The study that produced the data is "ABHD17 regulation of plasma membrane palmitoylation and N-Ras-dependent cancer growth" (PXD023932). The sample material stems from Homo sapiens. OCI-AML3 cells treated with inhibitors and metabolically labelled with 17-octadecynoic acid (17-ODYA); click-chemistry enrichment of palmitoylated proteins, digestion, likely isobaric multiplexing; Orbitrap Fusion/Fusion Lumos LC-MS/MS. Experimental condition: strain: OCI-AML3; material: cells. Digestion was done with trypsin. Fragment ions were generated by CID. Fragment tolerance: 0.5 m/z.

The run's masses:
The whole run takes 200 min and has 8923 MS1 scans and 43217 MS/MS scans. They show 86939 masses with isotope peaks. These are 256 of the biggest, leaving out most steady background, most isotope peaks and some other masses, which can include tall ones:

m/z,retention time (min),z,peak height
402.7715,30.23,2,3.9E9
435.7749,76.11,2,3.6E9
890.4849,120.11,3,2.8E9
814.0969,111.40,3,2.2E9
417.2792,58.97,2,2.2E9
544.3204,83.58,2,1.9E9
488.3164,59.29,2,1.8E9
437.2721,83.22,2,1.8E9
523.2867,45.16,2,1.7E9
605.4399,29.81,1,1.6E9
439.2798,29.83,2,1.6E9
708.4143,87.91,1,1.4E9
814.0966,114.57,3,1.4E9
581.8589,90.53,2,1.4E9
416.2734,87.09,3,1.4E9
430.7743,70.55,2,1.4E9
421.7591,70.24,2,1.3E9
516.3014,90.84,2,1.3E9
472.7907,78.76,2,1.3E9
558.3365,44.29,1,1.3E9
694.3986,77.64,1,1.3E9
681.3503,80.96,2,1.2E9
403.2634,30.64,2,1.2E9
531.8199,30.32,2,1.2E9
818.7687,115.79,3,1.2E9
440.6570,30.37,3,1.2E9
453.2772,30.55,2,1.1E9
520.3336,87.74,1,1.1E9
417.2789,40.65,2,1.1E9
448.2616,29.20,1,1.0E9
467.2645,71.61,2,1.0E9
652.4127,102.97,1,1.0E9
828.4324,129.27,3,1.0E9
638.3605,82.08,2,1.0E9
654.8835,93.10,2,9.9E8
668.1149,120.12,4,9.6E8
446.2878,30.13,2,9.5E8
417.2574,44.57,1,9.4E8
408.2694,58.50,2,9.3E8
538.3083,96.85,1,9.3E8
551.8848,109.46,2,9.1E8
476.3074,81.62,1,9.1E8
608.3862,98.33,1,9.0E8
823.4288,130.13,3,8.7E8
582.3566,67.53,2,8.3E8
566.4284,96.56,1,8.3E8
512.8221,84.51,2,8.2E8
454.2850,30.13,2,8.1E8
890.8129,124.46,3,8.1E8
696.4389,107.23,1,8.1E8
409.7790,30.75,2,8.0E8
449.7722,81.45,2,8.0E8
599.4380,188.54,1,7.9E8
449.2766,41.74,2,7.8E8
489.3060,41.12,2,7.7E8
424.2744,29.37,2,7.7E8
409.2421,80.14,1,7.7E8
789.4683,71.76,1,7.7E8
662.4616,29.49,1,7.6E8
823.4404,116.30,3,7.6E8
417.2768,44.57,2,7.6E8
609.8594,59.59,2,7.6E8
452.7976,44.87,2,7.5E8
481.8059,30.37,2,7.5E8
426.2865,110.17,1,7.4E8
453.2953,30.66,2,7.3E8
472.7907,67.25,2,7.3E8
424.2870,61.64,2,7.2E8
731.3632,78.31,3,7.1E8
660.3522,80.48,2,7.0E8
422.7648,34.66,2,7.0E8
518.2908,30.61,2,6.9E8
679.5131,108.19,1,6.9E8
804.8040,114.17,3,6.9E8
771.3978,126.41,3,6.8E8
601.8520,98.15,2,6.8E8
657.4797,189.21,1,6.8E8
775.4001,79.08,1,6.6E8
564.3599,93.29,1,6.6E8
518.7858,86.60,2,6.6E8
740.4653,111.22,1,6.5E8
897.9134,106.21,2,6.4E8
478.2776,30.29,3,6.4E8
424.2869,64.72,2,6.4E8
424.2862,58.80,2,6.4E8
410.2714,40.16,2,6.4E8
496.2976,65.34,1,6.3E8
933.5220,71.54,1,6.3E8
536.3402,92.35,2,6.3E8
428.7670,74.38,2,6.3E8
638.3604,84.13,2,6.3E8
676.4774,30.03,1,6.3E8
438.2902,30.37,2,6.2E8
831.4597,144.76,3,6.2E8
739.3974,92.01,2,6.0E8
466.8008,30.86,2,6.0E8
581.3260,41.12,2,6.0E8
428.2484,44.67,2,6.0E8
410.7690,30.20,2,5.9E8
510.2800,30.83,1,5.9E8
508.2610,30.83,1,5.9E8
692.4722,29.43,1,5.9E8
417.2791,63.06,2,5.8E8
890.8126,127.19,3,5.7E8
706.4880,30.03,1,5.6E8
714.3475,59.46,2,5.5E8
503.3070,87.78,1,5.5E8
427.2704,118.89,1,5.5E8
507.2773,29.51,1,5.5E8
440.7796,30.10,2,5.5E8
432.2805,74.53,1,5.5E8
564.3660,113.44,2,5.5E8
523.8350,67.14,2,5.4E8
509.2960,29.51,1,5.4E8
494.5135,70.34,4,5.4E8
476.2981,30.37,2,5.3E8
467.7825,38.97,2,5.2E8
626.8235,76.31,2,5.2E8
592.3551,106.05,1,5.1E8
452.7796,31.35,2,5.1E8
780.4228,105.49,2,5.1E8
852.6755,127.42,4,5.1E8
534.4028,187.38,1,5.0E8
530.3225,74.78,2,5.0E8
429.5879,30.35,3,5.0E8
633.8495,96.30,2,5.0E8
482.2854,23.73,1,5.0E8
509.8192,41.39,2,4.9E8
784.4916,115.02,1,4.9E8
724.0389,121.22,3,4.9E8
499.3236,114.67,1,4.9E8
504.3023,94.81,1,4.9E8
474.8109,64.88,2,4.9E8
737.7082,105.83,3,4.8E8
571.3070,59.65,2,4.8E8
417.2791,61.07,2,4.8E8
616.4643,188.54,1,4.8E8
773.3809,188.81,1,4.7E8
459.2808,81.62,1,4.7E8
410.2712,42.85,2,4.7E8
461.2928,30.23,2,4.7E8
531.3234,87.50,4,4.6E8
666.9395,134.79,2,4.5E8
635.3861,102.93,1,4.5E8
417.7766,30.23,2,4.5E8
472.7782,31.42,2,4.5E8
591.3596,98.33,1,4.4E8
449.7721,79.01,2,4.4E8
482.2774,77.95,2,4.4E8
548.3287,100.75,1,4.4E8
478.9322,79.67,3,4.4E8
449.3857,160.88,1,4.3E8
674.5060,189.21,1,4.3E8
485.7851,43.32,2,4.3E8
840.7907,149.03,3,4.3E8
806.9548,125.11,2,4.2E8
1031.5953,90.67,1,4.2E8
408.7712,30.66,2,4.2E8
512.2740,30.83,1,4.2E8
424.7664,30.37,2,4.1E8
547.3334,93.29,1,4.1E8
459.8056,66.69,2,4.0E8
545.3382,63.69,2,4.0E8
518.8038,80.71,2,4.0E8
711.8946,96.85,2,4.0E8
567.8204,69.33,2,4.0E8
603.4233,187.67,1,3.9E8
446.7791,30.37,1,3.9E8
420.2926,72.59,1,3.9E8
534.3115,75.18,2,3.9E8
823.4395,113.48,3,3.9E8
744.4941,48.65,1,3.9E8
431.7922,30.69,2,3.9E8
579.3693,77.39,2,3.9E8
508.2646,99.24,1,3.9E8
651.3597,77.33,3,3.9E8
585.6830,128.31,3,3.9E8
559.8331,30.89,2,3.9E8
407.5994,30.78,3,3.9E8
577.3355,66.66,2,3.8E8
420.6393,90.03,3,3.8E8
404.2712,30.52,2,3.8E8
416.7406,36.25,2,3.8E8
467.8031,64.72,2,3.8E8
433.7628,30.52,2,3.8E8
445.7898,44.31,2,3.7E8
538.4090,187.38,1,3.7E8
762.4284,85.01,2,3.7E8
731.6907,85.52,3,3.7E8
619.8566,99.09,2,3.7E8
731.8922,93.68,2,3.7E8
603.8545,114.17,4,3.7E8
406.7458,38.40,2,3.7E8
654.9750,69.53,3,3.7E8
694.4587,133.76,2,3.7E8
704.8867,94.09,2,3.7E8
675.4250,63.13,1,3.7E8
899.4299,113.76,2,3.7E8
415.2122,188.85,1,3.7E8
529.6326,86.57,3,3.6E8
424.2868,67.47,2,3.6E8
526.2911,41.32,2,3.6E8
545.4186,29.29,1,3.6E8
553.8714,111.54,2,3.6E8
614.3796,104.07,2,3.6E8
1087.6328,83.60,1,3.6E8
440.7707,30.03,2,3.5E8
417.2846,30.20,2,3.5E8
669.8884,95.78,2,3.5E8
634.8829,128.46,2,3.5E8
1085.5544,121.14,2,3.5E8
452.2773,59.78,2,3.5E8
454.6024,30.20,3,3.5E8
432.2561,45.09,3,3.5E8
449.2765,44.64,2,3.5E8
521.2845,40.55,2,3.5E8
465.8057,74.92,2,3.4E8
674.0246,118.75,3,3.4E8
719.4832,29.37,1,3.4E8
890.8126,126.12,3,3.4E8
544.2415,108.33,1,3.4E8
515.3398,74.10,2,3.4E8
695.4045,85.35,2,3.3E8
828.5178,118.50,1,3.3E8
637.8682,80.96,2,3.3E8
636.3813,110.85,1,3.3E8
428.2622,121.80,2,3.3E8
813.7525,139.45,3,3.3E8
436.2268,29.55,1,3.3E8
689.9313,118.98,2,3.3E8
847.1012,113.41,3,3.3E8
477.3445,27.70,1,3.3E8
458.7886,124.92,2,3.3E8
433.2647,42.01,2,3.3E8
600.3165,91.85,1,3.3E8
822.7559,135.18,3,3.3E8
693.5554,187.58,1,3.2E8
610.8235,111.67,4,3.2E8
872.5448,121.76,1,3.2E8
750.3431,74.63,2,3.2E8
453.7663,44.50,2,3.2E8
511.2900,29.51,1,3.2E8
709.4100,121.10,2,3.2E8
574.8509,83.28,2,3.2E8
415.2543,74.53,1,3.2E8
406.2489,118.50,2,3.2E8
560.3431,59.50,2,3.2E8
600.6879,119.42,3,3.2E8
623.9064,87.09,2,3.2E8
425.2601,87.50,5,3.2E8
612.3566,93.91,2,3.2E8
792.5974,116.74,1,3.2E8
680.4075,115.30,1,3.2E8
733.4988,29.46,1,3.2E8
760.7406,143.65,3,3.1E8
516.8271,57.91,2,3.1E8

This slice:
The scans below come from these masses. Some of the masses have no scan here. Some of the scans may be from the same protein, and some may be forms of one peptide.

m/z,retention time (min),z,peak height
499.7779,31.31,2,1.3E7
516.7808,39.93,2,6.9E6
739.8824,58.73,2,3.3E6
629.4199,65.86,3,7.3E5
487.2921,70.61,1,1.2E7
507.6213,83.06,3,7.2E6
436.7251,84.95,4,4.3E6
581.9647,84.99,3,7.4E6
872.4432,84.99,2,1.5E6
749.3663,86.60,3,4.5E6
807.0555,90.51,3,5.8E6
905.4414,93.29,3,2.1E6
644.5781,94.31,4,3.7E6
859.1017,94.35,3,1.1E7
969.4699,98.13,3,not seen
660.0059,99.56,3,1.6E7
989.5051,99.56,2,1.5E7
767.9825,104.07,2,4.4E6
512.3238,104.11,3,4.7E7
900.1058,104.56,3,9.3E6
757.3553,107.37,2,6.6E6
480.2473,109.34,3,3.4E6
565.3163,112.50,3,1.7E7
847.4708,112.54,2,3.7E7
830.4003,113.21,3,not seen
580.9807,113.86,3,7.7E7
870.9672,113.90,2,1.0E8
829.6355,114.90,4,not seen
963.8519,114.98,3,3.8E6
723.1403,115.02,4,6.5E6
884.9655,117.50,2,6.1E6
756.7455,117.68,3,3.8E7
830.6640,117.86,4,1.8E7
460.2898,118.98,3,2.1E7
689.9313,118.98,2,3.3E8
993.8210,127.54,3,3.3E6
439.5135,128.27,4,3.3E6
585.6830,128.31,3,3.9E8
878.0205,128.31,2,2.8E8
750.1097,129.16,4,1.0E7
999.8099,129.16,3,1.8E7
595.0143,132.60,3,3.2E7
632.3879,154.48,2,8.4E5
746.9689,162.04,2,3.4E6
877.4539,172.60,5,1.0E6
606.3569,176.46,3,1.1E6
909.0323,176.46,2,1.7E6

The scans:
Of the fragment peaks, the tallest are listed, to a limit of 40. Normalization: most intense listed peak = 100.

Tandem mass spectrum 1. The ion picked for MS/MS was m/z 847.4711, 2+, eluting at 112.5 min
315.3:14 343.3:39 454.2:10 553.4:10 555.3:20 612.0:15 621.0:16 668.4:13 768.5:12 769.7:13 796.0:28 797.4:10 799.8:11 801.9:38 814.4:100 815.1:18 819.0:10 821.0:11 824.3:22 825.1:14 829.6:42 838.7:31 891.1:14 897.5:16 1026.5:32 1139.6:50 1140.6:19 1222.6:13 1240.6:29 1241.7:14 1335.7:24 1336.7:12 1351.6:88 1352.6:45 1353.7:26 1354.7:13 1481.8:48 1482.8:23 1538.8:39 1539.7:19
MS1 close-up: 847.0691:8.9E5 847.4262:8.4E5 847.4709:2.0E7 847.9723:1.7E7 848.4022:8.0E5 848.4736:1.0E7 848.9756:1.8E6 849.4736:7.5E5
Peak identities: 454.2 = y4, 555.3 = y5, 668.4 = y6, 797.4 = y7, 1351.6 = y12, 343.3 = b1, 553.4 = b3, 768.5 = b5, 897.5 = b6, 1026.5 = b7, 1139.6 = b8, 1240.6 = b9, 1481.8 = b11, 1538.8 = b12, 1222.6 = b9-18, 1335.7 = b10-18, 315.3 = a1, 838.7 = p-18^2+, 1140.6 = b8 isotope, 1241.7 = b9 isotope, 1352.6 = y12 isotope, 1482.8 = b11 isotope, 1539.7 = b12 isotope
Proposed peptide: [TMT6plex]-IPLSQEEITLQGH (99%)

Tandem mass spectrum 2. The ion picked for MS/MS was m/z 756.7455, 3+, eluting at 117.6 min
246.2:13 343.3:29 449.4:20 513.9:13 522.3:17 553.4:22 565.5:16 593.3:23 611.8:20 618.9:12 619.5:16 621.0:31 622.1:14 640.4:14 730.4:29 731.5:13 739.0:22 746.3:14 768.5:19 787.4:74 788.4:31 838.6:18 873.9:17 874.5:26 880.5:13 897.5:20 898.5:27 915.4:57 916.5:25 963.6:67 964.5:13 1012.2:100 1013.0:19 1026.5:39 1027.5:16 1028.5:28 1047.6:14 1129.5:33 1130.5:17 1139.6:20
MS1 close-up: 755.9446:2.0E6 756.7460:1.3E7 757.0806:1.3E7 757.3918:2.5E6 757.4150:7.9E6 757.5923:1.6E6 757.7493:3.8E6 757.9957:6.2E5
Relative to scan 1, this peptide measures about 574.29 Da heavier. The peaks in common include that scan's b1, b3, b5, b6, b7 and b8. Shifted by that mass: that scan's y4 to 1028.5 (y9 here), y5 to 1129.5 (y10 here).
Peak identities: 246.2 = y2, 522.3 = y4, 593.3 = y5, 730.4 = y6, 787.4 = y7, 915.4 = y8, 1028.5 = y9, 1129.5 = y10, 565.5 = y10^2+, 963.6 = y17^2+, 343.3 = b1, 553.4 = b3, 640.4 = b4, 768.5 = b5, 897.5 = b6, 1026.5 = b7, 1139.6 = b8, 621.0 = b9^2+, 838.6 = b13^2+, 873.9 = b14^2+, 1012.2 = b16^2+, 1047.6 = b17^2+, 898.5 = y8-17, 880.5 = b6-17, 611.8 = b9-18^2+, 449.4 = b6^2+ or y8-18^2+, 731.5 = y6 isotope, 788.4 = y7 isotope, 916.5 = y8 isotope, 1027.5 = b7 isotope, 1130.5 = y10 isotope
Proposed peptide: [TMT6plex]-IPLSQEEITLQGHAFEAR (99%)

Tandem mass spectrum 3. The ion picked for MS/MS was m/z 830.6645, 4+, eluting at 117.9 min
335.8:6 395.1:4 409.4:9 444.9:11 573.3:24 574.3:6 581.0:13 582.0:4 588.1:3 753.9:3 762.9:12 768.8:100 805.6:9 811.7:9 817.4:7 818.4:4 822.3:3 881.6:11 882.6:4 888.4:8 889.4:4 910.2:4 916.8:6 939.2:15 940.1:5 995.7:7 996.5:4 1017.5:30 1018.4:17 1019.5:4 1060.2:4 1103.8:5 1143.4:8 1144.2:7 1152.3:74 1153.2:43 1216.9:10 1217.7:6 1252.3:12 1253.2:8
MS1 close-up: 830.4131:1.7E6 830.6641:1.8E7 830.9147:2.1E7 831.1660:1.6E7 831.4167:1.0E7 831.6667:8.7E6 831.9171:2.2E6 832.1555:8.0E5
Peak identities: 581.0 = y10^2+, 881.6 = y15^2+, 588.1 = y15^3+, 939.2 = y16^2+, 995.7 = y17^2+, 1060.2 = y18^2+, 1103.8 = y19^2+, 1152.3 = y20^2+, 768.8 = y20^3+, 1216.9 = y21^2+, 811.7 = y21^3+, 1252.3 = y22^2+, 573.3 = b4, 817.4 = b6, 409.4 = b6^2+, 888.4 = b7, 444.9 = b7^2+, 1017.5 = b8, 805.6 = y21-18^3+, 574.3 = b4 isotope, 818.4 = b6 isotope, 889.4 = b7 isotope, 1018.4 = b8 isotope
Proposed peptide: [TMT6plex]-DGGNPFAEPSELDNPFQDPAVIQHRPSR (90%)

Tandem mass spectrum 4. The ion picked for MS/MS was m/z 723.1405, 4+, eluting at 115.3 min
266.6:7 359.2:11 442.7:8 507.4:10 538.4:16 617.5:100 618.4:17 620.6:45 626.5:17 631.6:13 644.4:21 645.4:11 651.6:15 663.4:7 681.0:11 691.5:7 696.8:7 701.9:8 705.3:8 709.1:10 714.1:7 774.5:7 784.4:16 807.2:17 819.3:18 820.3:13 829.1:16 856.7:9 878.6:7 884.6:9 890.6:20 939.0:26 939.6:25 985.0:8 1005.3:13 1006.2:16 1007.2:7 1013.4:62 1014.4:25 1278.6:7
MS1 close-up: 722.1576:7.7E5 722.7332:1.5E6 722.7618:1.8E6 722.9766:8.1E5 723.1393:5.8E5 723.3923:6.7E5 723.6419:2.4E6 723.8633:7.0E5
Peak identities: 784.4 = y7, 617.5 = y12^2+, 890.6 = y18^2+, 939.0 = y19^2+, 884.6 = b6, 442.7 = b6^2+, 1013.4 = b7, 507.4 = b7^2+, 1278.6 = b10, 829.1 = b14^2+, 359.2 = y3 or b1, 1014.4 = b7 isotope
Proposed peptide: [TMT6plex]-EPPPAYEPPAPAPLPPPSAPSLQPSR (90%)

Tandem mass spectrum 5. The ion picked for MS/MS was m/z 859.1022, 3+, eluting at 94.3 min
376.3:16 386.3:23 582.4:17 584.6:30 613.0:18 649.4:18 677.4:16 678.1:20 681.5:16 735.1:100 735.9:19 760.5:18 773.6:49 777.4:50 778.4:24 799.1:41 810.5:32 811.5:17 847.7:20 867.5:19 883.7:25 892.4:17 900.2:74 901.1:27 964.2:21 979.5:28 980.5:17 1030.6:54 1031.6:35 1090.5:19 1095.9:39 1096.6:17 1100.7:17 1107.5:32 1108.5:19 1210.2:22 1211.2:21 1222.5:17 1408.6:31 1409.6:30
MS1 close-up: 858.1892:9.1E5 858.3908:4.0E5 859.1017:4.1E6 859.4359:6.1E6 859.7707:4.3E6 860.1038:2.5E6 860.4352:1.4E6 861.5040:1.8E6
Peak identities: 376.3 = y1, 649.4 = y3, 777.4 = y4, 892.4 = y5, 979.5 = y6, 1107.5 = y7, 1222.5 = y8, 1408.6 = y10, 773.6 = y11^2+, 883.7 = y13^2+, 1095.9 = y17^2+, 386.3 = b2, 582.4 = b4, 681.5 = b5, 810.5 = b6, 867.5 = b7, 1030.6 = b8, 584.6 = b9^2+, 613.0 = b10^2+, 677.4 = b11^2+, 735.1 = b12^2+, 799.1 = b13^2+, 900.2 = b15^2+, 964.2 = b16^2+, 1100.7 = b18^2+, 760.5 = y4-17, 1090.5 = y7-17, 778.4 = y4 isotope, 811.5 = b6 isotope, 980.5 = y6 isotope, 1031.6 = b8 isotope, 1108.5 = y7 isotope, 1409.6 = y10 isotope
Proposed peptide: [TMT6plex]-GVPVVEGYHGEDQSDQC[Carbamidomethyl]LK[TMT6plex] (99%)

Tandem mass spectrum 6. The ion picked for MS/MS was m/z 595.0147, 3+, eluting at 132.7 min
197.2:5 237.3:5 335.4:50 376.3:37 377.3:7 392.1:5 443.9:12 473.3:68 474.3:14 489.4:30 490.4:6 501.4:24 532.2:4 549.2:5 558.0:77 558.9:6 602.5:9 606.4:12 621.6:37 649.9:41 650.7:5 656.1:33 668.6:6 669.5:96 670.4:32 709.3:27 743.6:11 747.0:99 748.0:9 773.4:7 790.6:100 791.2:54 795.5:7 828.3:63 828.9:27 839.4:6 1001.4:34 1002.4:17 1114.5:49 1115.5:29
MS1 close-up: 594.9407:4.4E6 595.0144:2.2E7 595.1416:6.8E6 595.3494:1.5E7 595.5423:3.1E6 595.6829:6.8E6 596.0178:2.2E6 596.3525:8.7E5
Peak identities: no assignments
Proposed peptide: unidentified

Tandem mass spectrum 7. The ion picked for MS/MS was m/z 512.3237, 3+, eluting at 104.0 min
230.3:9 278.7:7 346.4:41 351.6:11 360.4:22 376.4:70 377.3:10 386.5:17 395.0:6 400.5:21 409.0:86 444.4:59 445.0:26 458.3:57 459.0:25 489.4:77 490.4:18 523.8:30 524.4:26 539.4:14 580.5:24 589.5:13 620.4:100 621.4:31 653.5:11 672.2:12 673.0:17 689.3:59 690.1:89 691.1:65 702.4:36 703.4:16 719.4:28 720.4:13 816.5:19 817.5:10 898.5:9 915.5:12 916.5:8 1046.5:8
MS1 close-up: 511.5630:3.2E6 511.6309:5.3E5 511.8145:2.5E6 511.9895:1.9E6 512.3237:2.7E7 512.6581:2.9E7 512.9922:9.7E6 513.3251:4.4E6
Peak identities: 376.4 = y1, 489.4 = y2, 620.4 = y3, 278.7 = b3^2+, 915.5 = b6, 458.3 = b6^2+, 1046.5 = b7, 523.8 = b7^2+, 580.5 = b8^2+, 539.4 = b3-17, 360.4 = y4^2+ or b4^2+, 409.0 = y5^2+ or b5^2+, 719.4 = b4 or y4, 816.5 = y5 or b5, 377.3 = y1 isotope, 621.4 = y3 isotope, 916.5 = b6 isotope
Proposed peptide: [TMT6plex]-RIGYPVMIK[TMT6plex] (99%)

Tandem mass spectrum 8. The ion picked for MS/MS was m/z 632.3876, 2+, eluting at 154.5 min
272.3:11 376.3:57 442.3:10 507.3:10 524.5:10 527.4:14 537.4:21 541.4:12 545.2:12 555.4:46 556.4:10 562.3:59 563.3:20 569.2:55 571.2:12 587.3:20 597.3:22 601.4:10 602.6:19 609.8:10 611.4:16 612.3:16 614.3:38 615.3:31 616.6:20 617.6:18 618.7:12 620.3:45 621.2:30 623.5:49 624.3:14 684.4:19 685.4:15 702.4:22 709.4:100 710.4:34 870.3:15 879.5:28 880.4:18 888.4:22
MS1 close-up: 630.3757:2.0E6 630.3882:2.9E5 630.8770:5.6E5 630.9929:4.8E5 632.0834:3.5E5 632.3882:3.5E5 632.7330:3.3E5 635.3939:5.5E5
Peak identities: 376.3 = y1, 562.3 = y2, 709.4 = y3, 879.5 = y5, 272.3 = b3, 442.3 = b5, 555.4 = b6, 702.4 = b7, 888.4 = b8, 537.4 = b6-18, 684.4 = b7-18, 623.5 = p-18^2+, 556.4 = b6 isotope, 563.3 = y2 isotope, 710.4 = y3 isotope, 880.4 = y5 isotope
Proposed peptide: TGLLGIFWK[TMT6plex] (99%)

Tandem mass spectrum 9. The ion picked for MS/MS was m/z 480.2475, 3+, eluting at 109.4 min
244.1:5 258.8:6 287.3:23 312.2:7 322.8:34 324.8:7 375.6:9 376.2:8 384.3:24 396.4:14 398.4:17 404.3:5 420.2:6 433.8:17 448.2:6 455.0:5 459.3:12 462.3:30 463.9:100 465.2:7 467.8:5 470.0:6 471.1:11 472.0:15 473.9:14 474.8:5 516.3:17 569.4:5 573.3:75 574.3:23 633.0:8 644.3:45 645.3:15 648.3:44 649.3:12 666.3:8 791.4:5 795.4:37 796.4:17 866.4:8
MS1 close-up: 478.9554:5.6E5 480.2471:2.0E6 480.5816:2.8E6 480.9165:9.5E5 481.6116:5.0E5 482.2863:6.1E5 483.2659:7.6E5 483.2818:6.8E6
Peak identities: 312.2 = y2, 459.3 = y3, 516.3 = y4, 258.8 = y4^2+, 573.3 = y5, 287.3 = y5^2+, 644.3 = y6, 322.8 = y6^2+, 791.4 = y7, 396.4 = y7^2+, 462.3 = b2, 648.3 = b3, 795.4 = b4, 398.4 = b4^2+, 866.4 = b5, 433.8 = b5^2+, 633.0 = b9^2+, 574.3 = y5 isotope, 645.3 = y6 isotope, 649.3 = b3 isotope, 796.4 = b4 isotope
Proposed peptide: [TMT6plex]-TMWFAGGFHR (99%)

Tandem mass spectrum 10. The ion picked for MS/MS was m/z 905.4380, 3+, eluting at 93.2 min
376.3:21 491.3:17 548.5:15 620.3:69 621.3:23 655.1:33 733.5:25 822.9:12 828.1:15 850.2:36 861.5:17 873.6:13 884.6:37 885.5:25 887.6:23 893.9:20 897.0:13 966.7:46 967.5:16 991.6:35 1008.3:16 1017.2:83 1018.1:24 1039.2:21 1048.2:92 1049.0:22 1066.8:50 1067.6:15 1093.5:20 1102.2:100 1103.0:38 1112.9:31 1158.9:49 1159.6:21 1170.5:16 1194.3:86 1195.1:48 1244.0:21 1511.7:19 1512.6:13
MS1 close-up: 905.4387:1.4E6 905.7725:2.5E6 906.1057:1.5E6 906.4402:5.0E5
Peak identities: 376.3 = y1, 491.3 = y2, 620.3 = y3, 733.5 = y4, 861.5 = y5, 548.5 = y7^2+, 828.1 = y12^2+, 884.6 = y13^2+, 966.7 = y14^2+, 1017.2 = y15^2+, 1066.8 = y16^2+, 1102.2 = y17^2+, 1158.9 = y18^2+, 1194.3 = y19^2+, 1244.0 = y20^2+, 991.6 = b18^2+, 1048.2 = b19^2+, 1112.9 = b20^2+, 1170.5 = b21^2+, 1039.2 = b19-18^2+, 621.3 = y3 isotope
Proposed peptide: NNVAIAVTYNHDGSYSM[Oxidation]QIEDK[TMT6plex] (99%)

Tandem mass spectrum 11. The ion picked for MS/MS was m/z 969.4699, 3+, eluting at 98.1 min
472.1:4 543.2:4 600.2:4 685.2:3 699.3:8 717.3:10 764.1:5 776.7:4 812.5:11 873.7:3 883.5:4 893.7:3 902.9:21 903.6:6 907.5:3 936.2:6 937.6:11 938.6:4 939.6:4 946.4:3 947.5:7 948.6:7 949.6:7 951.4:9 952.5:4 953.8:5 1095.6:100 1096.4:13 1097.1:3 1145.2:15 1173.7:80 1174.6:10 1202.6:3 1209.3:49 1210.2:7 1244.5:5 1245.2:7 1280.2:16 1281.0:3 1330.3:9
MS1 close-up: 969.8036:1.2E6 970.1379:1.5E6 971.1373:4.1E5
Against scan 5, the neutral mass is about 331.10 Da heavier. Recurring here: that scan's y13^2+ and y17^2+. Shifted by that mass: that scan's b2 to 717.3 (b8 here).
Peak identities: 883.5 = y13^2+, 1095.6 = y17^2+, 1145.2 = y18^2+, 1173.7 = y19^2+, 1209.3 = y20^2+, 1244.5 = y21^2+, 1280.2 = y22^2+, 902.9 = y23^3+, 717.3 = b8, 543.2 = b6-18, 699.3 = b8-18
Proposed peptide: SIM[Oxidation]AAAGVPVVEGYHGEDQSDQC[Carbamidomethyl]LK[TMT6plex] (90%)

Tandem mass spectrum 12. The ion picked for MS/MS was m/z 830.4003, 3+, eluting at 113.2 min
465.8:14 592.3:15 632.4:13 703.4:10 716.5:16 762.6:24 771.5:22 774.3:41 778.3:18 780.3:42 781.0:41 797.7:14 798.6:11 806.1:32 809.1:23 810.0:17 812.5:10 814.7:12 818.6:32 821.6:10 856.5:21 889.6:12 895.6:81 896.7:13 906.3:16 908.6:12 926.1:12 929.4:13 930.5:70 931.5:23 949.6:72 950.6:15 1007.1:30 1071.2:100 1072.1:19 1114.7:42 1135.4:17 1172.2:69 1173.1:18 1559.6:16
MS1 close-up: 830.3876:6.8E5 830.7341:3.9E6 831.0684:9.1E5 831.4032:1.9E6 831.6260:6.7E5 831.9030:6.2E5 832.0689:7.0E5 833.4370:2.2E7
Peak identities: 592.3 = y5, 778.3 = y7, 1135.4 = y10, 1559.6 = y14, 780.3 = y14^2+, 929.4 = y18^2+, 703.4 = b5, 774.3 = b6, 930.5 = b8, 465.8 = b8^2+, 856.5 = b15^2+, 949.6 = b17^2+, 1007.1 = b18^2+, 1071.2 = b19^2+, 1114.7 = b20^2+, 1172.2 = b21^2+, 771.5 = y14-18^2+, 632.4 = b4 or y11^2+, 931.5 = b8 isotope
Proposed peptide: [TMT6plex]-SIMAAAGVPVVEGYHGEDQSDQ (99%)

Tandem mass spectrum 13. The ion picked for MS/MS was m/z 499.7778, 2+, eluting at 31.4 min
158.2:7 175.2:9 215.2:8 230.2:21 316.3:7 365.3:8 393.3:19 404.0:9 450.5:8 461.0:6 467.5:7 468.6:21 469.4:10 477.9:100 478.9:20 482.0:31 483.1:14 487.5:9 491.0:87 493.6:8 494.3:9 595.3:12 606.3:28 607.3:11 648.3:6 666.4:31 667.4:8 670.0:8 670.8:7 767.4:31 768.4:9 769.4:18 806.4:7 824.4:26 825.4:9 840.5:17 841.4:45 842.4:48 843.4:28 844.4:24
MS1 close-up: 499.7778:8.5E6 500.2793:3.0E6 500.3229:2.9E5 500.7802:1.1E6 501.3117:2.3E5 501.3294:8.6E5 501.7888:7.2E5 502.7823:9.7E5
Peak identities: 175.2 = y1, 606.3 = y6, 393.3 = b1, 494.3 = b2, 595.3 = b3, 666.4 = b4, 767.4 = b5, 824.4 = b6, 158.2 = y1-17, 215.2 = y2-17, 316.3 = y3-17, 648.3 = b4-18, 806.4 = b6-18, 365.3 = a1, 491.0 = p-18^2+, 607.3 = y6 isotope, 667.4 = b4 isotope, 768.4 = b5 isotope, 825.4 = b6 isotope
Proposed peptide: [TMT6plex]-YTTATGR (99%)

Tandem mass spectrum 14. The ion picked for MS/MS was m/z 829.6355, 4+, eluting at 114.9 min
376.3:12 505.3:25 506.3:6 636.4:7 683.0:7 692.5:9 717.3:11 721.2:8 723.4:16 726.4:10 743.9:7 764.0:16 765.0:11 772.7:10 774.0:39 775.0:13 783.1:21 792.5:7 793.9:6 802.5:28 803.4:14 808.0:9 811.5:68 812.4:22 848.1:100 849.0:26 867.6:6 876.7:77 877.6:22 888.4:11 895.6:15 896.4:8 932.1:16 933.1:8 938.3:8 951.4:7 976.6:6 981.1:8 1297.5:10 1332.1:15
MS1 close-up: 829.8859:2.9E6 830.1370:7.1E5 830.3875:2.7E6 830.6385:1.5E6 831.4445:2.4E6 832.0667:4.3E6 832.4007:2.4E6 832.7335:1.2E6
Peak identities: 376.3 = y1, 505.3 = y2, 636.4 = y3, 723.4 = y4, 764.0 = y11^2+, 848.1 = y13^2+, 876.7 = y14^2+, 976.6 = y16^2+, 683.0 = b12^2+, 726.4 = b13^2+, 783.1 = b14^2+, 811.5 = b15^2+, 895.6 = b17^2+, 1297.5 = b24^2+, 867.6 = y14-18^2+, 774.0 = b14-18^2+, 802.5 = b15-18^2+, 506.3 = y2 isotope
Proposed peptide: NSMHVDMADEAYSIGPAPSQQSYLSMEK[TMT6plex] (90%)

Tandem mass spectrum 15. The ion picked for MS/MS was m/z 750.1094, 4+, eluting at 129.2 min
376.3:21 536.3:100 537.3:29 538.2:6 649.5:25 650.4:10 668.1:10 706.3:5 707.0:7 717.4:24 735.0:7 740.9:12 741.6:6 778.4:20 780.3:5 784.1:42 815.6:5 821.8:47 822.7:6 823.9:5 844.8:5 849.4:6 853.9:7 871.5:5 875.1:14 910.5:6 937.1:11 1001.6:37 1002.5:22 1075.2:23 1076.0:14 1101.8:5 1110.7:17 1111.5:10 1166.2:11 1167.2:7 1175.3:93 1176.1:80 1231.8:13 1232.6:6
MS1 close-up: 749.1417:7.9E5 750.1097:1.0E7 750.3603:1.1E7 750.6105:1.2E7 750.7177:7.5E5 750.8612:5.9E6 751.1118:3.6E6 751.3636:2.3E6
Peak identities: 376.3 = y1, 536.3 = y2, 649.5 = y3, 778.4 = y4, 849.4 = y5, 780.3 = b8, 706.3 = b14^2+, 871.5 = b17^2+, 937.1 = b18^2+, 1001.6 = b19^2+, 1075.2 = b20^2+, 1110.7 = b21^2+, 1175.3 = b22^2+, 1231.8 = b23^2+, 740.9 = b15-18^2+, 1166.2 = b22-18^2+, 537.3 = y2 isotope, 650.4 = y3 isotope
Proposed peptide: TSAAQAIHPGC[Carbamidomethyl]GFLSENMEFAELC[Carbamidomethyl]K[TMT6plex] (90%)

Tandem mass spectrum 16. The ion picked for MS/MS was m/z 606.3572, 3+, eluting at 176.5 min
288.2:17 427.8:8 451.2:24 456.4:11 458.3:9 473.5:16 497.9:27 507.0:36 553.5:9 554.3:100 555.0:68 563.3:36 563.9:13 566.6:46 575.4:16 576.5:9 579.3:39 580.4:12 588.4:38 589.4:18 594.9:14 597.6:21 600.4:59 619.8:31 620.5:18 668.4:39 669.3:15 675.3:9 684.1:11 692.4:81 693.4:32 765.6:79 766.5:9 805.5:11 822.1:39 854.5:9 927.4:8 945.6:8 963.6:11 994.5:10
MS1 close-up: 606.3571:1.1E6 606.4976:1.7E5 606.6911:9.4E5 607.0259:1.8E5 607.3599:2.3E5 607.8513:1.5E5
Peak identities: 288.2 = y2, 451.2 = y3, 579.3 = y4, 692.4 = y5, 805.5 = y6, 963.6 = y8, 575.4 = y9^2+, 458.3 = b2, 668.4 = b4, 854.5 = b5, 427.8 = b5^2+, 456.4 = b6^2+, 507.0 = b7^2+, 563.3 = b8^2+, 619.8 = b9^2+, 684.1 = b10^2+, 765.6 = b11^2+, 822.1 = b12^2+, 473.5 = y8-18^2+, 994.5 = b7-18, 497.9 = b7-18^2+, 554.3 = b8-18^2+, 600.4 = p-18^3+, 580.4 = y4 isotope, 669.3 = b4 isotope, 693.4 = y5 isotope
Proposed peptide: [TMT6plex]-DIPIWGTLIQYIR (99%)

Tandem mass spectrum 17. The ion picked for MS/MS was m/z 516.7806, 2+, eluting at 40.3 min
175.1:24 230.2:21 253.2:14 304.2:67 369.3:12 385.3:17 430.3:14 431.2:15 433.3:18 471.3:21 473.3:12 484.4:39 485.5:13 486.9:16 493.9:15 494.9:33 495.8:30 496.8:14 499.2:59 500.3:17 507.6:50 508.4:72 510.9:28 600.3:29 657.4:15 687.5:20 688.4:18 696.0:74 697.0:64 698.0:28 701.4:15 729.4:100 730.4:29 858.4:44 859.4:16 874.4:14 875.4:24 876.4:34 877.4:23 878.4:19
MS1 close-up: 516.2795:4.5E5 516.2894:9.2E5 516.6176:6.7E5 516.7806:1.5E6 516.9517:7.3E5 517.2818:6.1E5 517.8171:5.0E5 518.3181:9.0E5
Peak identities: 175.1 = y1, 304.2 = y2, 433.3 = y3, 600.3 = b4, 729.4 = b5, 858.4 = b6, 701.4 = a5, 507.6 = p-18^2+, 730.4 = b5 isotope, 859.4 = b6 isotope
Proposed peptide: [TMT6plex]-TPTAEER (45%); or [TMT6plex]-EAVAEER (15%); or none of these (40%)
The evidence is split between these peptides.

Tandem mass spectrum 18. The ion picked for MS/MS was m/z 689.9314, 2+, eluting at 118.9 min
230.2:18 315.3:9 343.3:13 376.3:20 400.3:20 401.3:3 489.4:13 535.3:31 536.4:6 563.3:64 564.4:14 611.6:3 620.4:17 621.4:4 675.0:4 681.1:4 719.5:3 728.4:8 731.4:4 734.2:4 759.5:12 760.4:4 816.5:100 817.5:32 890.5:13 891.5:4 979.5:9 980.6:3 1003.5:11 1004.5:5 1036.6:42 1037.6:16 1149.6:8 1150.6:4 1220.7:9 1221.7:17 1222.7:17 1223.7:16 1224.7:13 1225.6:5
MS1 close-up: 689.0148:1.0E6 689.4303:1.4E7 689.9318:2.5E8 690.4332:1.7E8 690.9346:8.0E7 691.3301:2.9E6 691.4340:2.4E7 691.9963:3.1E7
Relative to scan 7, this peptide measures about 156.10 Da lighter. Recurring here: scan 7's y1, y2 and y3. Moved by the same mass: scan 7's b6 to 759.5 (b5 here), b7 to 890.5 (b6 here).
Peak identities: 376.3 = y1, 489.4 = y2, 620.4 = y3, 719.5 = y4, 816.5 = y5, 979.5 = y6, 1036.6 = y7, 343.3 = b1, 400.3 = b2, 563.3 = b3, 759.5 = b5, 890.5 = b6, 1003.5 = b7, 315.3 = a1, 535.3 = a3, 731.4 = a5, 681.1 = p-18^2+, 401.3 = b2 isotope, 564.4 = b3 isotope, 621.4 = y3 isotope, 760.4 = b5 isotope, 817.5 = y5 isotope, 891.5 = b6 isotope, 980.6 = y6 isotope, 1004.5 = b7 isotope, 1037.6 = y7 isotope
Proposed peptide: [TMT6plex]-IGYPVMIK[TMT6plex] (99%)

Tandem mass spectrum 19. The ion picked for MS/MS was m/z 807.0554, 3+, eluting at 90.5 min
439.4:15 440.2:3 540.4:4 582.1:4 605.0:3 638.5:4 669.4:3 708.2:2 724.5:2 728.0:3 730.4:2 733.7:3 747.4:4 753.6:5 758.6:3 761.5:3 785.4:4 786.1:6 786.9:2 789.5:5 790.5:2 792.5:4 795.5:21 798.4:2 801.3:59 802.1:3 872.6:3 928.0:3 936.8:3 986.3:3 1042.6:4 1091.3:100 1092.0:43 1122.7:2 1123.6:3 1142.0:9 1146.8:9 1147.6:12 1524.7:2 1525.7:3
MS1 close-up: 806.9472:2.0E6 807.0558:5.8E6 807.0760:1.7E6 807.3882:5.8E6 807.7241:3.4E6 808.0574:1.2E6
Peak identities: 439.4 = y5^2+, 540.4 = y7^2+, 605.0 = y8^2+, 669.4 = y9^2+, 798.4 = y11^2+, 936.8 = y13^2+, 986.3 = y14^2+, 1042.6 = y15^2+, 1091.3 = y16^2+, 1142.0 = y17^2+, 761.5 = y17^3+, 789.5 = y11-18^2+, 1524.7 = b13-18, 801.3 = p-18^3+
Proposed peptide: HTPLVEFEEEESDK[TMT6plex]RESE (99%)

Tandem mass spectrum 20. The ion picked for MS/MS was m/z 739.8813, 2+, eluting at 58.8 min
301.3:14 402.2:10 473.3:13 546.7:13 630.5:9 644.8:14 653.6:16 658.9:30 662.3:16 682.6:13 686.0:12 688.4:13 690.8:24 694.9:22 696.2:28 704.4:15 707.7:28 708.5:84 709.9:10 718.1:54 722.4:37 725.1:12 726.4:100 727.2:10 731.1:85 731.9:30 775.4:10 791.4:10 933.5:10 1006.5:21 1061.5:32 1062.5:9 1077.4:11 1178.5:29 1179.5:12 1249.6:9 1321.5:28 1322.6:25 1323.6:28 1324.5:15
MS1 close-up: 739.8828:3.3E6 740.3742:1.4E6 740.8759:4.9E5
Peak identities: 704.4 = y6, 791.4 = y7, 1006.5 = y9, 1077.4 = y10, 1178.5 = y11, 301.3 = b1, 402.2 = b2, 473.3 = b3, 688.4 = b5, 775.4 = b6, 933.5 = b8, 1061.5 = b9, 731.1 = p-18^2+, 1062.5 = b9 isotope, 1179.5 = y11 isotope
Proposed peptide: [TMT6plex]-ATASQSSAQWGR (99%)

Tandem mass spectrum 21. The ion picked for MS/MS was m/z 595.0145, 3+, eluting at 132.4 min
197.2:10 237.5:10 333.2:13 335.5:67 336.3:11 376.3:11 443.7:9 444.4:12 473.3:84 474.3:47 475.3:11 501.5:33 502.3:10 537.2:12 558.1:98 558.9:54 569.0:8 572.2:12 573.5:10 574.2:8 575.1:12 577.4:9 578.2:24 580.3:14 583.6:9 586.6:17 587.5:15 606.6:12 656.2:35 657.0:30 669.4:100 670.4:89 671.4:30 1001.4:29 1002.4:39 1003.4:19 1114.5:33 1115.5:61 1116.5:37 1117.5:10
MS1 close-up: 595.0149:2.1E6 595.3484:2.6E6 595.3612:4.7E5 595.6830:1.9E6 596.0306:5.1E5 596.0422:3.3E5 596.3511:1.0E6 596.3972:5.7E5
Peak identities: no assignments
Proposed peptide: no peptide assigned

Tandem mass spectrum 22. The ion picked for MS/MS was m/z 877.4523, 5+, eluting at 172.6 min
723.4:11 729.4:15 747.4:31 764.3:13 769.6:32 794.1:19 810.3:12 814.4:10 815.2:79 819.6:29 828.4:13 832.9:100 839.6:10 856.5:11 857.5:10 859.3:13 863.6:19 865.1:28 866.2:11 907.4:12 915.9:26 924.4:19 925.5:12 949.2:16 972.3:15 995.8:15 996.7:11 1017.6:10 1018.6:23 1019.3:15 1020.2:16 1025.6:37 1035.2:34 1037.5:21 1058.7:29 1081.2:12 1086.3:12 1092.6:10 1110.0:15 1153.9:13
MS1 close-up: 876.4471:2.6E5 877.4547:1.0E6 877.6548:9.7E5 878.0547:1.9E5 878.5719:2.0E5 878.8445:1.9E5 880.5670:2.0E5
Peak identities: 723.4 = y6, 810.3 = y7, 924.4 = y8, 1037.5 = y9, 769.6 = y15^2+, 863.6 = b14^2+, 1025.6 = b27^3+, 925.5 = y8 isotope
Proposed peptide: [TMT6plex]-AALPSHVVTMLDNFPTNLHPMSQLSAAVTALNSESNFAR picked at isotope +2 (40%); or [TMT6plex]-AALPSHVVTMLDNFPTN[Deamidated]LHPMSQLSAAVTALNSESNFAR picked at isotope +1 (25%); or [TMT6plex]-AALPSHVVTMLDN[Deamidated]FPTNLHPMSQLSAAVTALNSESNFAR picked at isotope +1 (15%); or [TMT6plex]-AALPSHVVTMLDNFPTNLHPMSQ[Deamidated]LSAAVTALNSESNFAR picked at isotope +1 (5%); or none of these (15%)
Deamidation and a 13C precursor both add about 1 Da.

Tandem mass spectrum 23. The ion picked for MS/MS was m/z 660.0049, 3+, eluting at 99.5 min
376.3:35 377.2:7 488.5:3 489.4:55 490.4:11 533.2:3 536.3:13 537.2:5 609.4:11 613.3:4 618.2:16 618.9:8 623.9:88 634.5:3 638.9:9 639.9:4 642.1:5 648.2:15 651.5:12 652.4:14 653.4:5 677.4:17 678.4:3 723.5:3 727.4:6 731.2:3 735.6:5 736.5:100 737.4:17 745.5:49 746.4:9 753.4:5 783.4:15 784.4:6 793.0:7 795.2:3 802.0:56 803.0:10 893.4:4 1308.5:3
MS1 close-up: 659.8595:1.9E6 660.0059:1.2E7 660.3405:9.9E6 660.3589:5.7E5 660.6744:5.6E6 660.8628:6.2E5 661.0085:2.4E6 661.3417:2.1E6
Peak identities: 376.3 = y1, 489.4 = y2, 652.4 = y3, 753.4 = y4, 651.5 = y9^2+, 677.4 = b4, 893.4 = b6, 533.2 = b8^2+, 613.3 = b9^2+, 745.5 = b11^2+, 802.0 = b12^2+, 634.5 = y3-18, 1308.5 = b10-18, 793.0 = b12-18^2+, 736.5 = b11-18^2+ or y4-17, 490.4 = y2 isotope, 653.4 = y3 isotope, 678.4 = b4 isotope
Proposed peptide: [TMT6plex]-GNLYSEGDC[Carbamidomethyl]TYLK[TMT6plex] (99%)

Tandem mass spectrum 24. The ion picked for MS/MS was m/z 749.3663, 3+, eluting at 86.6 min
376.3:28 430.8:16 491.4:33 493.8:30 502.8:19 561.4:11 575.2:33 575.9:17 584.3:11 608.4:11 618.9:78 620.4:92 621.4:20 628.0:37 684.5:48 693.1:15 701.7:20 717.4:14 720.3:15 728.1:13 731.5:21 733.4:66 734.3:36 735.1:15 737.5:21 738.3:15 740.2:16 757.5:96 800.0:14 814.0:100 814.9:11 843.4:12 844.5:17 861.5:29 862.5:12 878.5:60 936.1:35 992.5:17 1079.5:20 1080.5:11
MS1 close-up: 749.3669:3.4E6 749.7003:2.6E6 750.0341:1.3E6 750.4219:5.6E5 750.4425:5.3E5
Against scan 10, the neutral mass is about 468.22 Da lighter. Shared peaks include scan 10's y1, y2, y3, y4 and y5. Shifted by that mass, divided by the ion's charge: scan 10's b18^2+ to 757.5 (b11^2+ here), b19^2+ to 814.0 (b12^2+ here), b20^2+ to 878.5 (b13^2+ here), b21^2+ to 936.1 (b14^2+ here).
Peak identities: 376.3 = y1, 491.4 = y2, 620.4 = y3, 733.4 = y4, 861.5 = y5, 992.5 = y6, 1079.5 = y7, 608.4 = b3, 430.8 = b5^2+, 502.8 = b7^2+, 584.3 = b8^2+, 628.0 = b9^2+, 757.5 = b11^2+, 814.0 = b12^2+, 878.5 = b13^2+, 936.1 = b14^2+, 844.5 = y5-17, 493.8 = b7-18^2+, 618.9 = b9-18^2+, 684.5 = b10-18^2+, 717.4 = a4, 843.4 = y5-18 or b5-17, 621.4 = y3 isotope, 734.3 = y4 isotope, 862.5 = y5 isotope, 1080.5 = y7 isotope
Proposed peptide: [TMT6plex]-TYNHDGSYSMQIEDK[TMT6plex] (99%)

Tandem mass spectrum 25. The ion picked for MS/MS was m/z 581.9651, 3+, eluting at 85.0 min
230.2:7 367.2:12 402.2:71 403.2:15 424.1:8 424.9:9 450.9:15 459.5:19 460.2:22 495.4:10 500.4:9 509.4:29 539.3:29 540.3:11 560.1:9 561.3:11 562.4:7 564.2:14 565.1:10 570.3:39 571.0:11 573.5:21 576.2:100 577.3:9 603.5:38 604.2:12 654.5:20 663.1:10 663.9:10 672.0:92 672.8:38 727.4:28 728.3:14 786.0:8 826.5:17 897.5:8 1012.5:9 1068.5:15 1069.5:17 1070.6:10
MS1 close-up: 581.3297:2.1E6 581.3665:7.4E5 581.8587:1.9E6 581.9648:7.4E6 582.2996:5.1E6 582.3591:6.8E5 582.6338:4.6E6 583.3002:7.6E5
Peak identities: 564.2 = y4, 727.4 = y5, 826.5 = y6, 897.5 = y7, 1068.5 = y9, 603.5 = y10^2+, 672.0 = y11^2+, 402.2 = b2, 539.3 = b3, 367.2 = b5^2+, 424.1 = b6^2+, 460.2 = b7^2+, 509.4 = b8^2+, 450.9 = b7-18^2+, 500.4 = b8-18^2+, 576.2 = p-18^3+, 403.2 = b2 isotope, 540.3 = b3 isotope, 728.3 = y5 isotope
Proposed peptide: [TMT6plex]-GDHHGNAVYLFER (99%)

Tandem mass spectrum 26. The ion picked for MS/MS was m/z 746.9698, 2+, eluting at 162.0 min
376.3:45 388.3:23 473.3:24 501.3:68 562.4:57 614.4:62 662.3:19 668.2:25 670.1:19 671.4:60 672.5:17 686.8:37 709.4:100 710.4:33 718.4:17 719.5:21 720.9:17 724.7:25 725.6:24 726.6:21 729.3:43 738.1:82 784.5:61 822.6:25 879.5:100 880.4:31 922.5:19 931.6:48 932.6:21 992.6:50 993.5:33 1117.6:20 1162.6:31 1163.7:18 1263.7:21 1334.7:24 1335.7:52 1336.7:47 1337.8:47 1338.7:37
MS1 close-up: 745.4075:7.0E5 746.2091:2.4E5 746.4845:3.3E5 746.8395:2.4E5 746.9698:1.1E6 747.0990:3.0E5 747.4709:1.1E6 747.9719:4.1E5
Against scan 8, this peptide measures about 229.16 Da heavier. The peaks in common include that scan's y1, y2, y3 and y5. Moved by the same mass: scan 8's b3 to 501.3, b5 to 671.4, b6 to 784.5, b7 to 931.6, b8 to 1117.6.
Peak identities: 376.3 = y1, 562.4 = y2, 709.4 = y3, 822.6 = y4, 879.5 = y5, 992.6 = y6, 1162.6 = y8, 388.3 = b2, 501.3 = b3, 614.4 = b4, 671.4 = b5, 784.5 = b6, 931.6 = b7, 1117.6 = b8, 473.3 = a3, 738.1 = p-18^2+, 672.5 = b5 isotope, 710.4 = y3 isotope, 880.4 = y5 isotope, 932.6 = b7 isotope, 993.5 = y6 isotope, 1163.7 = y8 isotope
Proposed peptide: [TMT6plex]-TGLLGIFWK[TMT6plex] (99%)

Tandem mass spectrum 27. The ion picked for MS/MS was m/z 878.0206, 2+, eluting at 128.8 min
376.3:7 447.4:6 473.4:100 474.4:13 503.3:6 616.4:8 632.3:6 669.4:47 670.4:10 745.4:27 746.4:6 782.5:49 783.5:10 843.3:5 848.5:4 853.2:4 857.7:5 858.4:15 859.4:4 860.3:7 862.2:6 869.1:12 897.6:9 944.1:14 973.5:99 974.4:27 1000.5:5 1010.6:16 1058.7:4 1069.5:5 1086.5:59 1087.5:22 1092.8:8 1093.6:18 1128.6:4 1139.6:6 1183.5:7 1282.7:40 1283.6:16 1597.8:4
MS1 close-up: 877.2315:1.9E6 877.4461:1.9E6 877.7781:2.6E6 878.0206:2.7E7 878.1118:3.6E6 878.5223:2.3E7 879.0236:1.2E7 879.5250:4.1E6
Peak identities: 376.3 = y1, 473.4 = y2, 669.4 = y4, 782.5 = y5, 897.6 = y6, 1010.6 = y7, 1139.6 = y8, 503.3 = b3, 616.4 = b4, 745.4 = b5, 858.4 = b6, 973.5 = b7, 1086.5 = b8, 1183.5 = b9, 1282.7 = b10, 1058.7 = a8, 869.1 = p-18^2+, 474.4 = y2 isotope, 670.4 = y4 isotope, 746.4 = b5 isotope, 783.5 = y5 isotope, 859.4 = b6 isotope, 974.4 = b7 isotope, 1087.5 = b8 isotope, 1283.6 = b10 isotope
Proposed peptide: [TMT6plex]-EGSIEIDIPVPK[TMT6plex] (99%)

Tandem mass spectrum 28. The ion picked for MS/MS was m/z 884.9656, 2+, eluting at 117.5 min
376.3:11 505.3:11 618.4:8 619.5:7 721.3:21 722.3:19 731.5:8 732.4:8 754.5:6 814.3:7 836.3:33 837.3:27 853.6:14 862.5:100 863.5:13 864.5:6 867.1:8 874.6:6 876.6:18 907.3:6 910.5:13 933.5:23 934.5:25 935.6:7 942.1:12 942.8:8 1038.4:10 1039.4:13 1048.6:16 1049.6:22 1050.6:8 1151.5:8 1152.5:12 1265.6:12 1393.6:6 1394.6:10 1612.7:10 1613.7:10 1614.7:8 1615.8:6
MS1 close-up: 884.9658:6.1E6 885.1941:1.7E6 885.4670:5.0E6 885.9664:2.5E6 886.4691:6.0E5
Peak identities: 376.3 = y1, 505.3 = y2, 618.4 = y3, 731.5 = y4, 862.5 = y5, 933.5 = y6, 1048.6 = y7, 721.3 = b4, 836.3 = b5, 907.3 = b6, 1038.4 = b7, 1151.5 = b8, 1393.6 = b10, 863.5 = y5 isotope
Proposed peptide: [TMT6plex]-S[Formyl]FNDDAMLIEK[TMT6plex] (85%); or none of these (15%)

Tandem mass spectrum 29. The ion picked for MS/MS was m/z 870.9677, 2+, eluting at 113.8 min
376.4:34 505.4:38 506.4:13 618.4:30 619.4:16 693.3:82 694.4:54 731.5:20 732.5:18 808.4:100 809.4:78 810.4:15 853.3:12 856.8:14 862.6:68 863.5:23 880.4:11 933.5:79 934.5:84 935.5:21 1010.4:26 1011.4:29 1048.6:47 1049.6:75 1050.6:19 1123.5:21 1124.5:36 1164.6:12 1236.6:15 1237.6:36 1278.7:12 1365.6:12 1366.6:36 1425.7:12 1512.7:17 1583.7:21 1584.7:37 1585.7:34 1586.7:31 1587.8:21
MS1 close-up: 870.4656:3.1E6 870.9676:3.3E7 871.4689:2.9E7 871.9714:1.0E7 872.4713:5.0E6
Against scan 28, the neutral mass is about 28.00 Da lighter. The peaks in common include scan 28's y1, y2, y3, y4, y6 and y7. Shifted by that mass: scan 28's b4 to 693.3, b5 to 808.4, b7 to 1010.4, b8 to 1123.5, b10 to 1365.6.
Peak identities: 376.4 = y1, 505.4 = y2, 618.4 = y3, 731.5 = y4, 933.5 = y6, 1048.6 = y7, 693.3 = b4, 808.4 = b5, 1010.4 = b7, 1123.5 = b8, 1236.6 = b9, 1365.6 = b10, 506.4 = y2 isotope, 619.4 = y3 isotope
Proposed peptide: [TMT6plex]-SFNDDAMLIEK[TMT6plex] (99%)

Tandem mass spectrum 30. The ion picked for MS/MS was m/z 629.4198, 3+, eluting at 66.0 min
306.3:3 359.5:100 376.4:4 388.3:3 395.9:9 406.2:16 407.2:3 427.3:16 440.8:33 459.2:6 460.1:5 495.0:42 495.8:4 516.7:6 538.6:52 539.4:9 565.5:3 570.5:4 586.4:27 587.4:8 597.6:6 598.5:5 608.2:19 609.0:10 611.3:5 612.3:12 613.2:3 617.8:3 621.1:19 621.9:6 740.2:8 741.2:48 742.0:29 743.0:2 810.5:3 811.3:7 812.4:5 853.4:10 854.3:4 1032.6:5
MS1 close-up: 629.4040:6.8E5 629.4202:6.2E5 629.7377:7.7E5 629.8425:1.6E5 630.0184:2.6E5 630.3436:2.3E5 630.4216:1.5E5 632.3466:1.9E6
Peak identities: no assignments
Proposed peptide: no reliable match

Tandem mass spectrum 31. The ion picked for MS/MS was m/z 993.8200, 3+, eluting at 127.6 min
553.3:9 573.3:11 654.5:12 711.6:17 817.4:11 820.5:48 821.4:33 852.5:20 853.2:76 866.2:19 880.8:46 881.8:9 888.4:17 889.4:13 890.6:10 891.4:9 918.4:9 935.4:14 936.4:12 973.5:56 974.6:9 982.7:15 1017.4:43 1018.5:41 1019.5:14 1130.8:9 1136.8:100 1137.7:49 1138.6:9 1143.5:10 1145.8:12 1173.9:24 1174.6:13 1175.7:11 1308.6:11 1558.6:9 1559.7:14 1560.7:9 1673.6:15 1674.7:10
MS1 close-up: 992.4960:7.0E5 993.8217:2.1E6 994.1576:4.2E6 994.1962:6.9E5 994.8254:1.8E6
Relative to scan 3, this peptide measures about 340.19 Da lighter. Recurring here: that scan's b4, b6, b7 and b8. Shifted by that mass, divided by the ion's charge: scan 3's y15^2+ to 711.6 (y12^2+ here).
Peak identities: 553.3 = y4, 820.5 = y7, 935.4 = y8, 654.5 = y11^2+, 711.6 = y12^2+, 573.3 = b4, 817.4 = b6, 888.4 = b7, 1017.4 = b8, 1558.6 = b13, 918.4 = y8-17, 889.4 = b7 isotope
Proposed peptide: [TMT6plex]-DGGNPFAEPSELDNPFQDPAVIQHR (90%)

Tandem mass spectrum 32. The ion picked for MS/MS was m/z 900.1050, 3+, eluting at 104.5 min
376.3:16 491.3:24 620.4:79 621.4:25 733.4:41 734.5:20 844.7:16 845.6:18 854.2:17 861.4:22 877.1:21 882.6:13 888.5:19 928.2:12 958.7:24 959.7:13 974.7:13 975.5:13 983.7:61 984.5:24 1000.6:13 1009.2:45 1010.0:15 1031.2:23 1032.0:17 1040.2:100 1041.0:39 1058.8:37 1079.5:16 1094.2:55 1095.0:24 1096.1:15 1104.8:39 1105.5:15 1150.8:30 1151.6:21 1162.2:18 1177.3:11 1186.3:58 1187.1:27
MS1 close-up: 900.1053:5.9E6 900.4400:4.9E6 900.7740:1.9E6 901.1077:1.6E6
Relative to scan 10, this peptide measures about 16.00 Da lighter. Shared peaks include scan 10's y1, y2, y3, y4 and y5. Moved by the same mass, divided by the ion's charge: that scan's b18^2+ to 983.7, b19^2+ to 1040.2, b20^2+ to 1104.8, b21^2+ to 1162.2, y13^2+ to 877.1.
Peak identities: 376.3 = y1, 491.3 = y2, 620.4 = y3, 733.4 = y4, 861.4 = y5, 1079.5 = y7, 877.1 = y13^2+, 958.7 = y14^2+, 1009.2 = y15^2+, 1058.8 = y16^2+, 1094.2 = y17^2+, 1150.8 = y18^2+, 1186.3 = y19^2+, 854.2 = b16^2+, 983.7 = b18^2+, 1040.2 = b19^2+, 1104.8 = b20^2+, 1162.2 = b21^2+, 975.5 = y6-17, 1177.3 = y19-18^2+, 1031.2 = b19-18^2+, 621.4 = y3 isotope, 734.5 = y4 isotope
Proposed peptide: NNVAIAVTYNHDGSYSMQIEDK[TMT6plex] (99%)

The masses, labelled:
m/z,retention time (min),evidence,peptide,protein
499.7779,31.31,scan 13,[TMT6plex]-YTTATGR,MCCC1
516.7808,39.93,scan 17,[TMT6plex]-TPTAEER (only a guess),-
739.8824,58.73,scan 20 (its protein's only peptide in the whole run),[TMT6plex]-ATASQSSAQWGR,PTGER3 (rests on one peptide)
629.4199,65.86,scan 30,unknown,-
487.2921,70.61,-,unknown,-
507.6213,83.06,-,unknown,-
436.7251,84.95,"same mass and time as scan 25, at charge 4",[TMT6plex]-GDHHGNAVYLFER,MCCC1
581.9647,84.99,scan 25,[TMT6plex]-GDHHGNAVYLFER,MCCC1
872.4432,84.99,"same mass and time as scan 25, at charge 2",[TMT6plex]-GDHHGNAVYLFER,MCCC1
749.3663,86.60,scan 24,[TMT6plex]-TYNHDGSYSMQIEDK[TMT6plex],MCCC1
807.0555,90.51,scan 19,HTPLVEFEEEESDK[TMT6plex]RESE,MCCC1
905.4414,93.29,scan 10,NNVAIAVTYNHDGSYSM[Oxidation]QIEDK[TMT6plex],MCCC1
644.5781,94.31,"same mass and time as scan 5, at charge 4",[TMT6plex]-GVPVVEGYHGEDQSDQC[Carbamidomethyl]LK[TMT6plex],MCCC1
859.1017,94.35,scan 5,[TMT6plex]-GVPVVEGYHGEDQSDQC[Carbamidomethyl]LK[TMT6plex],MCCC1
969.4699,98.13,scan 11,SIM[Oxidation]AAAGVPVVEGYHGEDQSDQC[Carbamidomethyl]LK[TMT6plex],MCCC1
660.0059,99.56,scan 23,[TMT6plex]-GNLYSEGDC[Carbamidomethyl]TYLK[TMT6plex],MCCC1
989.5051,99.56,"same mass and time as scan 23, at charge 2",[TMT6plex]-GNLYSEGDC[Carbamidomethyl]TYLK[TMT6plex],MCCC1
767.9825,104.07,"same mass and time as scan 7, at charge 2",[TMT6plex]-RIGYPVMIK[TMT6plex],MCCC1
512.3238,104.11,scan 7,[TMT6plex]-RIGYPVMIK[TMT6plex],MCCC1
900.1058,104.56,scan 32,NNVAIAVTYNHDGSYSMQIEDK[TMT6plex],MCCC1
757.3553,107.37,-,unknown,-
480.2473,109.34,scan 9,[TMT6plex]-TMWFAGGFHR,LPCAT1
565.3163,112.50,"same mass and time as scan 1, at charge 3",[TMT6plex]-IPLSQEEITLQGH,MCCC1
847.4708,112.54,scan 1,[TMT6plex]-IPLSQEEITLQGH,MCCC1
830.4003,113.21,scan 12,[TMT6plex]-SIMAAAGVPVVEGYHGEDQSDQ,MCCC1
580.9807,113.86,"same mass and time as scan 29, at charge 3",[TMT6plex]-SFNDDAMLIEK[TMT6plex],MCCC1
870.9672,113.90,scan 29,[TMT6plex]-SFNDDAMLIEK[TMT6plex],MCCC1
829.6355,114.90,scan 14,NSMHVDMADEAYSIGPAPSQQSYLSMEK[TMT6plex],MCCC1
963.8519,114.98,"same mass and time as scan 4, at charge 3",[TMT6plex]-EPPPAYEPPAPAPLPPPSAPSLQPSR,SCAMP3
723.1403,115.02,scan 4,[TMT6plex]-EPPPAYEPPAPAPLPPPSAPSLQPSR,SCAMP3
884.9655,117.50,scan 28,[TMT6plex]-S[Formyl]FNDDAMLIEK[TMT6plex],MCCC1
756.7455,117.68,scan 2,[TMT6plex]-IPLSQEEITLQGHAFEAR,MCCC1
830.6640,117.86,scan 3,[TMT6plex]-DGGNPFAEPSELDNPFQDPAVIQHRPSR,SCAMP3
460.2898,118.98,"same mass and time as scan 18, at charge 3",[TMT6plex]-IGYPVMIK[TMT6plex],MCCC1 (or a close relative)
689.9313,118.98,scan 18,[TMT6plex]-IGYPVMIK[TMT6plex],MCCC1 (or a close relative)
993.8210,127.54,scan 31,[TMT6plex]-DGGNPFAEPSELDNPFQDPAVIQHR,SCAMP3
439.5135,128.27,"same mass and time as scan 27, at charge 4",[TMT6plex]-EGSIEIDIPVPK[TMT6plex],MCCC1
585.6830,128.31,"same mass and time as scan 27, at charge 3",[TMT6plex]-EGSIEIDIPVPK[TMT6plex],MCCC1
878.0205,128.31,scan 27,[TMT6plex]-EGSIEIDIPVPK[TMT6plex],MCCC1
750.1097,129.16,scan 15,TSAAQAIHPGC[Carbamidomethyl]GFLSENMEFAELC[Carbamidomethyl]K[TMT6plex],MCCC1
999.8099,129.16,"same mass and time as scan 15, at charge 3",TSAAQAIHPGC[Carbamidomethyl]GFLSENMEFAELC[Carbamidomethyl]K[TMT6plex],MCCC1
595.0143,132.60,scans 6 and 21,unknown,-
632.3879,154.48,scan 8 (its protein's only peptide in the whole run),TGLLGIFWK[TMT6plex],TMEM167A (rests on one peptide)
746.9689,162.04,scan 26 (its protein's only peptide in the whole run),[TMT6plex]-TGLLGIFWK[TMT6plex],TMEM167A (rests on one peptide)
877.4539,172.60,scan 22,[TMT6plex]-AALPSHVVTMLDNFPTNLHPMSQLSAAVTALNSESNFAR picked at isotope +2 (uncertain),CS
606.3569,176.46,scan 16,[TMT6plex]-DIPIWGTLIQYIR,LPCAT1
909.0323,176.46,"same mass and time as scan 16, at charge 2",[TMT6plex]-DIPIWGTLIQYIR,LPCAT1

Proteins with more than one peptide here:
- Scans 1, 2, 5, 7, 10, 11, 12, 13, 14, 15, 18, 19, 23, 24, 25, 27, 28, 29 and 32: 17 peptides of Methylcrotonoyl-CoA carboxylase subunit alpha, mitochondrial (MCCC1, Q96RQ3). These scans cover residues 41-47, 85-112, 119-143, 168-192, 197-205, 238-248, 262-274, 368-385, 560-581, 587-599, 624-635 and 708-725 of its 725 residues. 1 of the peptides could also come from a close relative.
- Scans 3, 4 and 31: 3 peptides of Secretory carrier-associated membrane protein 3 (SCAMP3, O14828). These scans cover residues 6-33 and 48-73 of its 347 residues.
- Scans 9 and 16: 2 peptides of Lysophosphatidylcholine acyltransferase 1 (LPCAT1, Q8NF37). These scans cover residues 105-114 and 159-171 of its 534 residues.